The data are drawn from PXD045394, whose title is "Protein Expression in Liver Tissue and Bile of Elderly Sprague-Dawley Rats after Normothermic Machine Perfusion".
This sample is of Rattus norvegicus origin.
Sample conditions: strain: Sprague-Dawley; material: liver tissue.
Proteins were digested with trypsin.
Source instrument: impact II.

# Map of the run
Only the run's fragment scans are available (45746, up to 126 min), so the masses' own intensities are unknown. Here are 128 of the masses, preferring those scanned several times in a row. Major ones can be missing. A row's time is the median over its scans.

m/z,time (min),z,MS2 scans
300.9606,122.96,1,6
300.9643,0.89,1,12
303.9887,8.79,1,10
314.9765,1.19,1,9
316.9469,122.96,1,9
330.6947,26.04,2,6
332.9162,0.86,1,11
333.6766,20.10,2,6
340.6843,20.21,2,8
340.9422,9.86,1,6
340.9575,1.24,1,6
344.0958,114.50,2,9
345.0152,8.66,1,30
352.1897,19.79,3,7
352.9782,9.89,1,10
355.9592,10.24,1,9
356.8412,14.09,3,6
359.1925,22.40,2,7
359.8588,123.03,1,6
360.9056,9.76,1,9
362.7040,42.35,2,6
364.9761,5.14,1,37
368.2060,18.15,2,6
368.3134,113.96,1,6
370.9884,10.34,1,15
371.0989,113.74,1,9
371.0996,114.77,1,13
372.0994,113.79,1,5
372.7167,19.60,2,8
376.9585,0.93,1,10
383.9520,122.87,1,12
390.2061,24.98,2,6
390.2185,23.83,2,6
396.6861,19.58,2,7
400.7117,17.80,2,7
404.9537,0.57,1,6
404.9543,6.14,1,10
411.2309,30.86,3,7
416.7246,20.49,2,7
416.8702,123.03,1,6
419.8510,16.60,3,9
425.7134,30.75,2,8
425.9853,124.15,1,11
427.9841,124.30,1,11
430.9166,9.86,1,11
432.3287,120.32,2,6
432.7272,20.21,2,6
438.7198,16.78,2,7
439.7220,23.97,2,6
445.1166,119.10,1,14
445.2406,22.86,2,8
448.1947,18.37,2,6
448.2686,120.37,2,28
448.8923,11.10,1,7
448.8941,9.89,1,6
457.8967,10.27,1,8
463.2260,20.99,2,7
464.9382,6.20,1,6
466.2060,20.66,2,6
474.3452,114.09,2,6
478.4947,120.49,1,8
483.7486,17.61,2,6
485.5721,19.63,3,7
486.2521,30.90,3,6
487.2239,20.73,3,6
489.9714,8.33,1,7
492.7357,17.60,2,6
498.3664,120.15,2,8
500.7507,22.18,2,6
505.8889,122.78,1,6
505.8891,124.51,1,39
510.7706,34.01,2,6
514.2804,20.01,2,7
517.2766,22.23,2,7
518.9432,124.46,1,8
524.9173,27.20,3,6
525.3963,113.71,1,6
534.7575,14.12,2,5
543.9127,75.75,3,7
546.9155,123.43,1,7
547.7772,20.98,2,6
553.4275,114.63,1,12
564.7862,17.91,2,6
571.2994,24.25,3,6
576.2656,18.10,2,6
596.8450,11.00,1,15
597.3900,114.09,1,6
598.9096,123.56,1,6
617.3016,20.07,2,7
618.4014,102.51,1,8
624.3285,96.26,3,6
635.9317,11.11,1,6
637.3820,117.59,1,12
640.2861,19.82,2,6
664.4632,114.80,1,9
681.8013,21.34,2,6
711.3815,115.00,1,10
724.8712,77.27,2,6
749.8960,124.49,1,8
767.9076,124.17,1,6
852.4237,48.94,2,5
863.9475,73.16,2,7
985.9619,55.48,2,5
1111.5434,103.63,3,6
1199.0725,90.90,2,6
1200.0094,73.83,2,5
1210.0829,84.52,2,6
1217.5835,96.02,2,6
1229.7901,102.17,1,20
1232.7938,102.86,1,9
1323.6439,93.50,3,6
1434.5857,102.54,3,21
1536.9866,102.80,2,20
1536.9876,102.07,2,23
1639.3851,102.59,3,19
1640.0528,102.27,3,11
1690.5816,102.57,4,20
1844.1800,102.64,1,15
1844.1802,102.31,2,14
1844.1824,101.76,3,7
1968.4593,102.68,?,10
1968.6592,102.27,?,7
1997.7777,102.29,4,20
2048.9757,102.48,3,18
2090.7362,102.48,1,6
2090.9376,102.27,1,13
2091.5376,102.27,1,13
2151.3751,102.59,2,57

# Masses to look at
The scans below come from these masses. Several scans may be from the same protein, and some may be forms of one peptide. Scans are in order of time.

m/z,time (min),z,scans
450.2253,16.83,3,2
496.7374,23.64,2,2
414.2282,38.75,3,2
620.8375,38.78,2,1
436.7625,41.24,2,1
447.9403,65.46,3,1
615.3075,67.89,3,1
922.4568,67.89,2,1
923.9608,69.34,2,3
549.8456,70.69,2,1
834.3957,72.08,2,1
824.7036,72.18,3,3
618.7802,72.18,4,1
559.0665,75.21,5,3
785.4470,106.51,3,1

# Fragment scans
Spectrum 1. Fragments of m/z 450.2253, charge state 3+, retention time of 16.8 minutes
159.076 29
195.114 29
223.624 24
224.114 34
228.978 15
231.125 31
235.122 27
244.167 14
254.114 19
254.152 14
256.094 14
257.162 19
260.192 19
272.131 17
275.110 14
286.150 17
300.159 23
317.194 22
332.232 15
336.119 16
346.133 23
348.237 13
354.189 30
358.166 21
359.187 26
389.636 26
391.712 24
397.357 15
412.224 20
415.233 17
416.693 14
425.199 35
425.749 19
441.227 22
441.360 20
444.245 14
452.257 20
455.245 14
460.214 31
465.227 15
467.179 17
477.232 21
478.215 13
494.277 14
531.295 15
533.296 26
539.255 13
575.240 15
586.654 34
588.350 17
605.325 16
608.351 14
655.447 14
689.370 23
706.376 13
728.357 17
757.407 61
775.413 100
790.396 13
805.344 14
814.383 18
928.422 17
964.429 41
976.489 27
Annotation:
y(4)+: 477.232
y(7)++ +EKD: 425.199
y(8)+ +D: 964.429
y(9)++ +I: 539.255
b(2)+ +SA: 159.076
b(7)+: 757.407
y(5)-NH3+: 575.240
y(7)-NH3++: 416.693
b(3)-H2O+: 254.152
a(3)+: 244.167
Peptide call: SALIDEKDQDSK [99%]

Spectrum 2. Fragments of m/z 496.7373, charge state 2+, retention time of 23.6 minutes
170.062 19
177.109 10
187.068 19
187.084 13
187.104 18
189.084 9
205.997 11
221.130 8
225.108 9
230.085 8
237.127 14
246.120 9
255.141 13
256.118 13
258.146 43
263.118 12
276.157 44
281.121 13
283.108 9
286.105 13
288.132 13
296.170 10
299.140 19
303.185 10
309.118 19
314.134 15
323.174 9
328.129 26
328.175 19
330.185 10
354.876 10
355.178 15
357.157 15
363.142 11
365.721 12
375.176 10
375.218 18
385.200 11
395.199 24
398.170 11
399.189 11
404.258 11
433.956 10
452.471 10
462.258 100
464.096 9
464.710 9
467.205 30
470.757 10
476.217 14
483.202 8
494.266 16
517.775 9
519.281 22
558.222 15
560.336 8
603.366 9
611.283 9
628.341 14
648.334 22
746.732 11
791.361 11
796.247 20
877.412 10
Annotation:
y(2)+ +EK: 276.157
y(3)+ +V: 375.218
y(4)+ +S: 462.258
y(5)+ +W: 648.334
b(2)+ +EG: 187.068
y(2)-H2O+: 258.146
y(7)-NH3++: 395.199
Peptide call: EGGTWSVEK [99%]

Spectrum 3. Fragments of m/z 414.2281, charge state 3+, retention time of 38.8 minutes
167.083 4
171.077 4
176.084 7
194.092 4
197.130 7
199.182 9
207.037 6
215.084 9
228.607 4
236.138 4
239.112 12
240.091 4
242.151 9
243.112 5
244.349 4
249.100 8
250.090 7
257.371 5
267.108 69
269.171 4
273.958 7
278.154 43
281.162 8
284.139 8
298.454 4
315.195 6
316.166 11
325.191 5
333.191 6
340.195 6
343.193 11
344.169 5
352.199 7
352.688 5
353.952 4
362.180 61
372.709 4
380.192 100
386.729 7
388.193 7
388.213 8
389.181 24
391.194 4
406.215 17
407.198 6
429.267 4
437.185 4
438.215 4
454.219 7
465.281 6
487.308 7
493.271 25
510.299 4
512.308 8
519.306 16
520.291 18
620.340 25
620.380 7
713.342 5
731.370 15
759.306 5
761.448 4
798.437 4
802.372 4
Annotation:
y(2)+ +MK: 278.154
y(3)+ +Q: 406.215
y(4)+ +L: 519.306
y(5)+ +T: 620.340
b(2)+ +HE: 267.108
b(3)+ +I: 380.192
b(4)+ +I: 493.271
y(3)-NH3+: 389.181
y(6)-NH3+: 731.370
b(2)-H2O+: 249.100
b(3)-H2O+: 362.180
b(6)-H2O++: 352.688
a(2)+: 239.112
a(3)+: 352.199
a(4)+: 465.281
internal-IQ: 242.151
Peptide call: HEIIQTLQMK [99%]

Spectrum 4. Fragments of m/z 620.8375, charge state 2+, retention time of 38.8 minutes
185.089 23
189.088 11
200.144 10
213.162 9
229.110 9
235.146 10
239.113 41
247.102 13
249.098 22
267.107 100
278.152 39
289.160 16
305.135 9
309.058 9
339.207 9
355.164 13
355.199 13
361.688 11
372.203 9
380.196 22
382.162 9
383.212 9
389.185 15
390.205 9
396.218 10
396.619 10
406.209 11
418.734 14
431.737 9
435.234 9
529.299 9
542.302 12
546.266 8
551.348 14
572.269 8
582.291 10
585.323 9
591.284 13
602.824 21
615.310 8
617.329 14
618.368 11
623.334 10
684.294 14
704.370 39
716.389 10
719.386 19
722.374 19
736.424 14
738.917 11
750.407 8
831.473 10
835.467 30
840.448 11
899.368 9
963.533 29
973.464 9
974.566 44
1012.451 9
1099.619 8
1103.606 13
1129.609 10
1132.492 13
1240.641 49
The same neutral mass as scan 3, at another charge and at about the same time. The peaks in common include scan 3's b(2)+, b(3)+, y(2)+ and y(3)+.
Annotation:
y(2)+ +MK: 278.152
y(3)+ +Q: 406.209
y(8)+: 974.566
y(9)+ +E: 1103.606
b(2)+ +HE: 267.107
b(3)+ +I: 380.196
b(6)+ +IQT: 722.374
b(6)++: 361.688
b(7)+ +L: 835.467
b(8)+ +Q: 963.533
y(3)-NH3+: 389.185
b(2)-H2O+: 249.098
b(6)-H2O+: 704.370
a(2)+: 239.113
Peptide call: HEIIQTLQMK [99%]

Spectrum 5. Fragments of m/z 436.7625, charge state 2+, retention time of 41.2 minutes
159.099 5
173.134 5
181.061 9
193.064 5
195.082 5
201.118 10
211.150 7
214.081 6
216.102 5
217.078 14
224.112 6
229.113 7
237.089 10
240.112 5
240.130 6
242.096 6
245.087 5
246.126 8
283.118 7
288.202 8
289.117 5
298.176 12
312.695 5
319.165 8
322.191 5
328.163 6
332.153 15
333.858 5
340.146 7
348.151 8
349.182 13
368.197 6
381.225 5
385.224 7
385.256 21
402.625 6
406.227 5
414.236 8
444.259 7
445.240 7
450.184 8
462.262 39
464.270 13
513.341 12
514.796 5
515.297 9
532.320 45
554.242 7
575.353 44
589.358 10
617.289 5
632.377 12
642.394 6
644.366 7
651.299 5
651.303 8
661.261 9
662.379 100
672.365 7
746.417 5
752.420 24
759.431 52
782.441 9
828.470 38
Annotation:
y(3)+ +SSR: 349.182
y(4)+ +I: 462.262
y(5)+ +I: 575.353
y(6)+ +S: 662.379
y(7)+ +P: 759.431
b(3)+ +LPS: 298.176
y(3)-NH3+: 332.153
y(4)-H2O+: 444.259
y(4)-NH3+: 445.240
y(6)-H2O+: 644.366
Peptide call: LPSIISSR [99%]

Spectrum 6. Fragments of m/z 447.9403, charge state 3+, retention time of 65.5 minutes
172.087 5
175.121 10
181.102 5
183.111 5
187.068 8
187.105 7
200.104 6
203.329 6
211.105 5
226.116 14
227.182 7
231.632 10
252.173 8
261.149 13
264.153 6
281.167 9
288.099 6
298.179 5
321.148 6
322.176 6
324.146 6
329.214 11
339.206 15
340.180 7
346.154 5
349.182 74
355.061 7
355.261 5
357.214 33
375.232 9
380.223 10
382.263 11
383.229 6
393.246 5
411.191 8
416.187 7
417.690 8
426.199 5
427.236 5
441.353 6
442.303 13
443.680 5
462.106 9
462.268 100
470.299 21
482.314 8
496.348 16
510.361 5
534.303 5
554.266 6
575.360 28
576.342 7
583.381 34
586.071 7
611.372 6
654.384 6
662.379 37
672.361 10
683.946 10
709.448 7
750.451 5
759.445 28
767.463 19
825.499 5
Compared with scan 5, the neutral mass is about 469.29 Da heavier. The peaks in common include scan 5's y(3)+, y(4)+, y(5)+, y(6)+ and y(7)+. Shifted by that mass: scan 5's b(3)+ to 767.463 (b(7)+ here).
Annotation:
y(1)+ +R: 175.121
y(3)+ +SS: 349.182
y(4)+ +I: 462.268
y(5)+ +I: 575.360
y(6)+ +S: 662.379
y(7)+ +P: 759.445
y(7)++: 380.223
b(3)+ +DKL: 357.214
b(4)+ +I: 470.299
b(5)+ +L: 583.381
b(7)+ +PS: 767.463
b(2)-H2O+: 226.116
b(3)-H2O+: 339.206
b(3)-NH3+: 340.180
b(7)-NH3+: 750.451
b(7)-H2O++: 375.232
a(3)+: 329.214
a(4)+: 442.303
internal-LPS: 298.179
Peptide call: DKLILPSIISSR [99%]

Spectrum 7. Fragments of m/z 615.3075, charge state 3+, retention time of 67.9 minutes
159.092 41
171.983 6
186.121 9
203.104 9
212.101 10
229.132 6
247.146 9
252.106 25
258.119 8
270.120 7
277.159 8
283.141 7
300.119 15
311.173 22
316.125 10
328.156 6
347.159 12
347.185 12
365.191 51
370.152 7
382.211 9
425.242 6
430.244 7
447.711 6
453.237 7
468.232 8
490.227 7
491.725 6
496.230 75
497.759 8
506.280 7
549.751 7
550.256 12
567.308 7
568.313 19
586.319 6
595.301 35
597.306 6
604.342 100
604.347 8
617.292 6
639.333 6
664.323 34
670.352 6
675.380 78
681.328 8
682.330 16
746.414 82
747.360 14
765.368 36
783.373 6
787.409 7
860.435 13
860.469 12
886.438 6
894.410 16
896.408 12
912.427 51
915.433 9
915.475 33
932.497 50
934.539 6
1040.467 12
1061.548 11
Annotation:
y(5)+: 604.347
y(6)+ +A: 675.380
y(7)+ +A: 746.414
y(8)+ +W: 932.497
y(9)+ +E: 1061.548
b(2)+ +HN: 252.106
b(3)+ +I: 365.191
b(4)+ +M: 496.230
b(5)+ +V: 595.301
b(6)+ +S: 682.330
b(7)+ +T: 783.373
b(8)+ +E: 912.427
b(9)++ +W: 549.751
y(2)-NH3+: 277.159
y(8)-NH3+: 915.475
b(3)-H2O+: 347.185
b(6)-H2O+: 664.323
b(7)-H2O+: 765.368
b(8)-H2O+: 894.410
b(8)-H2O++: 447.711
a(5)+: 567.308
internal-PN: 212.101
internal-EW: 316.125
W immonium: 159.092
Peptide call: HNIMVSTEWAAPNVFK [99%]

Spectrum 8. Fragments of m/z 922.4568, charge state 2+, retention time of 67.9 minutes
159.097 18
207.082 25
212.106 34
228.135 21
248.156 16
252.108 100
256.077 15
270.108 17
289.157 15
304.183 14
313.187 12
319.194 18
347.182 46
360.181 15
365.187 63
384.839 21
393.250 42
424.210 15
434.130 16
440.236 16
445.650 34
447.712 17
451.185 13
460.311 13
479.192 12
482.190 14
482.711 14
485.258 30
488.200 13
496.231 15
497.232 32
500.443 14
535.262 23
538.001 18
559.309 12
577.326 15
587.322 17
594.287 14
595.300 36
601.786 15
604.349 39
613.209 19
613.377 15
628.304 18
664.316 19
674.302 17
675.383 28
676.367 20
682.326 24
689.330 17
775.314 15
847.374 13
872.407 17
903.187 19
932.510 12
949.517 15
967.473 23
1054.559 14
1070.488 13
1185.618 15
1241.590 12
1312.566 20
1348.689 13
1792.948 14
The same neutral mass as scan 7, at another charge and at about the same time. Shared peaks include scan 7's b(2)+, b(3)+, b(4)+, b(5)+, b(6)+, y(5)+, y(6)+ and y(8)+.
Annotation:
y(3)+ +VFK: 393.250
y(5)+ +PN: 604.349
y(6)+ +A: 675.383
y(8)+ +WA: 932.510
y(12)+: 1348.689
b(2)+ +HN: 252.108
b(3)+ +I: 365.187
b(4)+ +M: 496.231
b(5)+ +V: 595.300
b(6)+ +S: 682.326
y(5)-NH3+: 587.322
b(3)-H2O+: 347.182
b(6)-H2O+: 664.316
b(8)-H2O++: 447.712
Peptide call: HNIMVSTEWAAPNVFK [99%]

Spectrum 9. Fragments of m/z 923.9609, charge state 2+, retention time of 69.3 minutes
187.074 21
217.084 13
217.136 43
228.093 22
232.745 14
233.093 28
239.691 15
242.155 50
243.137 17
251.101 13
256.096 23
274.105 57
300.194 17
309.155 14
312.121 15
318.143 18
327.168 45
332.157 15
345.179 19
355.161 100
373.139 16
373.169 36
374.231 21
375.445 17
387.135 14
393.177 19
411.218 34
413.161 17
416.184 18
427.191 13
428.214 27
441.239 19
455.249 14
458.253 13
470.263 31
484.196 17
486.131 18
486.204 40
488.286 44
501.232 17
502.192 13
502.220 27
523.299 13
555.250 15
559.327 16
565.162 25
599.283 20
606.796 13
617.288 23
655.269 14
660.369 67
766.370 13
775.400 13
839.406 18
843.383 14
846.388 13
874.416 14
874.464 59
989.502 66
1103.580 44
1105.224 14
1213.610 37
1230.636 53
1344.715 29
Annotation:
y(5)+: 488.286
y(6)+ +A: 559.327
y(7)+ +T: 660.369
y(8)+ +D: 775.400
y(9)+ +V: 874.464
y(10)+ +D: 989.502
y(12)+ +QI: 1230.636
b(2)+ +EG: 187.074
b(3)+ +S: 274.105
b(4)+ +V: 373.169
b(6)+ +ML: 617.288
y(3)-NH3+: 300.194
y(12)-NH3+: 1213.610
b(3)-H2O+: 256.096
b(4)-H2O+: 355.161
b(5)-H2O+: 486.204
b(6)-H2O+: 599.283
a(4)+: 345.179
internal-DT: 217.084
internal-LQID: 470.263
Peptide call: EGSVMLQIDVDTANGGLK [99%]

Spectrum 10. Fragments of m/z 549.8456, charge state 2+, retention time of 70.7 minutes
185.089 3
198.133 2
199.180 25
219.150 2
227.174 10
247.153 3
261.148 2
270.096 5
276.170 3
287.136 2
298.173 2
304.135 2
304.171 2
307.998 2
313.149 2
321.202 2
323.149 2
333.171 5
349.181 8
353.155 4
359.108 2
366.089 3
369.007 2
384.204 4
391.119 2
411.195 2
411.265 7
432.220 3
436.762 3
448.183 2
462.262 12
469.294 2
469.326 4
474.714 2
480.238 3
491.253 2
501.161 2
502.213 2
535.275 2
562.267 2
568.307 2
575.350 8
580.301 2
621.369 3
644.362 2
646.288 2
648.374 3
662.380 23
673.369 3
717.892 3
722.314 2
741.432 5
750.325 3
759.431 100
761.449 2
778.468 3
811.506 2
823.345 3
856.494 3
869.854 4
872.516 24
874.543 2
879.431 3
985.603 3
Compared with scan 5, the neutral mass is about 226.17 Da heavier. The peaks in common include that scan's y(3)+, y(4)+, y(5)+, y(6)+ and y(7)+.
Annotation:
y(3)+ +SSR: 349.181
y(4)+ +I: 462.262
y(5)+ +I: 575.350
y(6)+ +S: 662.380
y(7)+ +P: 759.431
y(8)+ +L: 872.516
y(8)++: 436.762
y(9)+ +I: 985.603
b(2)+ +LI: 227.174
y(6)-H2O+: 644.362
y(7)-H2O+: 741.432
a(2)+: 199.180
internal-LPS: 298.173
Peptide call: LILPSIISSR [99%]

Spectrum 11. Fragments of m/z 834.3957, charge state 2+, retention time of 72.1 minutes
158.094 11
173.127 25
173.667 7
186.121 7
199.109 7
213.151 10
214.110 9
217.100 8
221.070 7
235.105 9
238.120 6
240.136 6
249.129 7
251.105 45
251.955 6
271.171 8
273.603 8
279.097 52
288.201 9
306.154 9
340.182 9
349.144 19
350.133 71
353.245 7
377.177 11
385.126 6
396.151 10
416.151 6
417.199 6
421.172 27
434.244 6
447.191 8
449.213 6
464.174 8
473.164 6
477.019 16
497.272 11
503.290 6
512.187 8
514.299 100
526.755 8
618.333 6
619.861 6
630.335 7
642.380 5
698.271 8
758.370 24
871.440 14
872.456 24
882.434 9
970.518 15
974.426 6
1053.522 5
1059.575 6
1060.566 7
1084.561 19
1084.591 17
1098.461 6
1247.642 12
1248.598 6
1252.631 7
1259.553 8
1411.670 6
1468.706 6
Annotation:
y(2)+ +LR: 288.201
y(4)+ +PE: 514.299
y(6)+ +ED: 758.370
y(7)+ +L: 871.440
y(8)+ +V: 970.518
y(9)+ +N: 1084.561
y(10)+ +Y: 1247.642
b(2)+ +DY: 279.097
b(3)+ +A: 350.133
b(4)+ +A: 421.172
b(6)+ +YN: 698.271
y(1)-NH3+: 158.094
y(4)-NH3+: 497.272
a(2)+: 251.105
internal-YA: 235.105
Peptide call: DYAAYNVLEDPELR [99%]

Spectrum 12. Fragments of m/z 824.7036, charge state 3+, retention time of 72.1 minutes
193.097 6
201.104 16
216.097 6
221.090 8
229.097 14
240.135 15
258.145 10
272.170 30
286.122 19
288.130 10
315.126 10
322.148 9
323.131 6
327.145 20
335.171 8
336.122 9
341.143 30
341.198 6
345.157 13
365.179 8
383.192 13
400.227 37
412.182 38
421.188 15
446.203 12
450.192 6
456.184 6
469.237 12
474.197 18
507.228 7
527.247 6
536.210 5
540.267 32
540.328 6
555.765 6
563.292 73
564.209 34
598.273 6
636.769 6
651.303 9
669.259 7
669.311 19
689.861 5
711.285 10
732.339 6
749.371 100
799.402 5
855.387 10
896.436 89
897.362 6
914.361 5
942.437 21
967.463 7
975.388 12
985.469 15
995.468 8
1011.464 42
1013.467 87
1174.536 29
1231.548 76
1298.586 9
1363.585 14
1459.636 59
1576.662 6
Annotation:
y(2)+ +PR: 272.170
y(3)+ +Q: 400.227
y(4)+ +Y: 563.292
y(5)+ +W: 749.371
y(6)+ +F: 896.436
y(7)+ +D: 1011.464
y(8)+ +Y: 1174.536
y(9)+ +G: 1231.548
y(11)+ +PM: 1459.636
b(3)+ +GTW: 345.157
b(4)+ +E: 474.197
b(9)+: 942.437
b(10)+ +A: 1013.467
b(10)++: 507.228
b(11)++ +P: 555.765
b(13)+ +MG: 1298.586
b(15)+ +YD: 1576.662
y(5)-NH3+: 732.339
b(3)-H2O+: 327.145
b(4)-H2O+: 456.184
b(10)-H2O+: 995.468
a(4)+: 446.203
a(10)+: 985.469
internal-GY-CO: 193.097
internal-GY: 221.090
internal-EK-H2O: 240.135
internal-EK: 258.145
internal-PMG: 286.122
internal-PGGE: 341.143
internal-PGGEA: 412.182
internal-PMGYD: 564.209
Peptide call: GTWEKPGGEAPMGYDFWYQPR [99%]

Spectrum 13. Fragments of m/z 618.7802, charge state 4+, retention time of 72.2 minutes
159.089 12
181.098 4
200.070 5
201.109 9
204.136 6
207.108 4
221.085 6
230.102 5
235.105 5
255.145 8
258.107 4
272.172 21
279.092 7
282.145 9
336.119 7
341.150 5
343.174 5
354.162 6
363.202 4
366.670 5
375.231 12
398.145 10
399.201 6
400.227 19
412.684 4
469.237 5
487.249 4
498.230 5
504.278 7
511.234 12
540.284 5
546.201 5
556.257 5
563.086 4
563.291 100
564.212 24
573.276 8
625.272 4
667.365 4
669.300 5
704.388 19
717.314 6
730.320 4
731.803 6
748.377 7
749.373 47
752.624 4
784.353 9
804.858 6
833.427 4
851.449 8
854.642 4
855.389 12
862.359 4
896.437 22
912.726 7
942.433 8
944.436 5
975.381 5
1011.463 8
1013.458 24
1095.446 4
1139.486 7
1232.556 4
Same neutral mass as scan 12, at another charge and at about the same time. The peaks in common include that scan's b(9)+, b(10)+, y(2)+, y(3)+, y(4)+, y(5)+, y(6)+ and y(7)+.
Annotation:
y(2)+ +PR: 272.172
y(3)+ +Q: 400.227
y(4)+ +Y: 563.291
y(4)++: 282.145
y(5)+ +W: 749.373
y(6)+ +F: 896.437
y(7)+ +D: 1011.463
y(11)++: 730.320
b(9)+: 942.433
b(10)+ +A: 1013.458
b(16)++: 862.359
y(2)-NH3+: 255.145
y(5)-NH3++: 366.670
b(10)-H2O++: 498.230
internal-GEA: 258.107
internal-GYD: 336.119
internal-PMGYD: 564.212
internal-FWYQ: 625.272
W immonium: 159.089
Peptide call: GTWEKPGGEAPMGYDFWYQPR [90%]

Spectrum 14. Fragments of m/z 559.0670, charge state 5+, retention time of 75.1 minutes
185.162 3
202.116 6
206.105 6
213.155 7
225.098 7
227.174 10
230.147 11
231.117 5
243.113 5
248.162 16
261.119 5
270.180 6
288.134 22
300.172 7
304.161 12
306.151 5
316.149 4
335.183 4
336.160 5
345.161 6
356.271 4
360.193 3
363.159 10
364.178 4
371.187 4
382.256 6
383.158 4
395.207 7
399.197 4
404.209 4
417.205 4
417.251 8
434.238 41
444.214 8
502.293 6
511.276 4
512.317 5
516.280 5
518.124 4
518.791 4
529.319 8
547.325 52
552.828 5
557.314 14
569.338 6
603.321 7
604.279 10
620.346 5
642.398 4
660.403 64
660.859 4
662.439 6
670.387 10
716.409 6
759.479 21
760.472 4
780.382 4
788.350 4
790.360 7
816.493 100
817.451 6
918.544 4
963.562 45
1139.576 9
Annotation:
y(4)+: 604.279
y(5)+ +W: 790.360
y(8)+ +IHV: 1139.576
Peptide call: DGFNPAHVEAGLYGSHIHVWDWQR [60%]; alternatively anything else [40%]

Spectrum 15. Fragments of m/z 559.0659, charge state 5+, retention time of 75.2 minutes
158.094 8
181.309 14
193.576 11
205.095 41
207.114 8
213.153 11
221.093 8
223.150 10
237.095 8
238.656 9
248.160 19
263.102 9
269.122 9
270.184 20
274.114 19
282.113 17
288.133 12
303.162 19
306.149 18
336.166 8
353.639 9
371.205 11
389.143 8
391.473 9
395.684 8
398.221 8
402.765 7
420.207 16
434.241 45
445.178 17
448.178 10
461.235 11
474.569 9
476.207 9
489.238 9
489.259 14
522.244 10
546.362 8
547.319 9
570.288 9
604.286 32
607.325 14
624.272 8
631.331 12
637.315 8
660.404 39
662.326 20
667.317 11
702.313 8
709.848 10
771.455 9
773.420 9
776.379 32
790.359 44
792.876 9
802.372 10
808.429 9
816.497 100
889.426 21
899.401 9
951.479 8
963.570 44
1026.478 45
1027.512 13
Annotation:
y(3)+ +WQR: 489.259
y(4)+ +D: 604.286
y(5)+ +W: 790.359
y(5)++: 395.684
y(6)+ +V: 889.426
y(7)+ +H: 1026.478
y(8)++ +I: 570.288
y(1)-NH3+: 158.094
Peptide call: DGFNPAHVEAGLYGSHIHVWDWQR [90%]

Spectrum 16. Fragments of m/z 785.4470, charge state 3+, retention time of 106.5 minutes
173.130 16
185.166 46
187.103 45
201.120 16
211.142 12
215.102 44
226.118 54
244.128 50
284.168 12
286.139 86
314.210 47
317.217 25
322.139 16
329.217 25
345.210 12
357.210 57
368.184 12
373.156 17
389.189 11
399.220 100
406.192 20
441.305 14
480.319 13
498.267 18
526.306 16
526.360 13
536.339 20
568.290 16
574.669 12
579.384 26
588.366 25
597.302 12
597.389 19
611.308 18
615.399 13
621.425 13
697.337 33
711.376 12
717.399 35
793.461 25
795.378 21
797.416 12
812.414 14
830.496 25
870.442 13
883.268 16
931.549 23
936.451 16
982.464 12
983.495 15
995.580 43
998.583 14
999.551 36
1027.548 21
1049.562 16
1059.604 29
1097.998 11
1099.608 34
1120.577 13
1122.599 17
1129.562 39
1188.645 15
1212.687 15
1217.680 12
Annotation:
y(3)+ +GLK: 317.217
y(6)+ +ASL: 588.366
y(8)+ +LE: 830.496
y(9)+ +T: 931.549
y(10)+ +Q: 1059.604
y(11)+ +E: 1188.645
b(2)+ +DV: 215.102
b(3)+ +A: 286.139
b(4)+ +L: 399.220
Peptide call: DVALVLTVLLEEQTLEASLGLK [90%]

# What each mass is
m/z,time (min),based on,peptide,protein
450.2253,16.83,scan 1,SALIDEKDQDSK,Glrx5
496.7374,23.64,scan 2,EGGTWSVEK,Selenbp1
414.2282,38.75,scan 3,HEIIQTLQMK,Selenbp1
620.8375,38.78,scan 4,HEIIQTLQMK,Selenbp1
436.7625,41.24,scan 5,LPSIISSR,Selenbp1
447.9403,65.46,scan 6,DKLILPSIISSR,Selenbp1
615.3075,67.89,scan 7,HNIMVSTEWAAPNVFK,Selenbp1
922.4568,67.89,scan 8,HNIMVSTEWAAPNVFK,Selenbp1
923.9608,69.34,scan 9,EGSVMLQIDVDTANGGLK,Selenbp1
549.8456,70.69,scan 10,LILPSIISSR,Selenbp1
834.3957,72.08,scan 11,DYAAYNVLEDPELR,Glrx5
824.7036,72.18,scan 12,GTWEKPGGEAPMGYDFWYQPR,Selenbp1
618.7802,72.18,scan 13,GTWEKPGGEAPMGYDFWYQPR,Selenbp1
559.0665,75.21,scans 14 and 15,DGFNPAHVEAGLYGSHIHVWDWQR,Selenbp1
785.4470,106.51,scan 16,DVALVLTVLLEEQTLEASLGLK,Tor1aip1

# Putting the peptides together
- Scans 1 and 11: 2 peptides of Glutaredoxin-related protein 5, mitochondrial (Glrx5, D4ADD7). These scans cover residues 142-155 and 203-214 of its 214 residues.
- Scans 2, 3, 4, 5, 6, 7, 8, 9, 10, 12, 13 and 15: 9 peptides of Methanethiol oxidase (Selenbp1, Q8VIF7). These scans cover residues 92-103, 175-245, 281-289 and 420-437 of its 472 residues. Scan 14 may belong here too.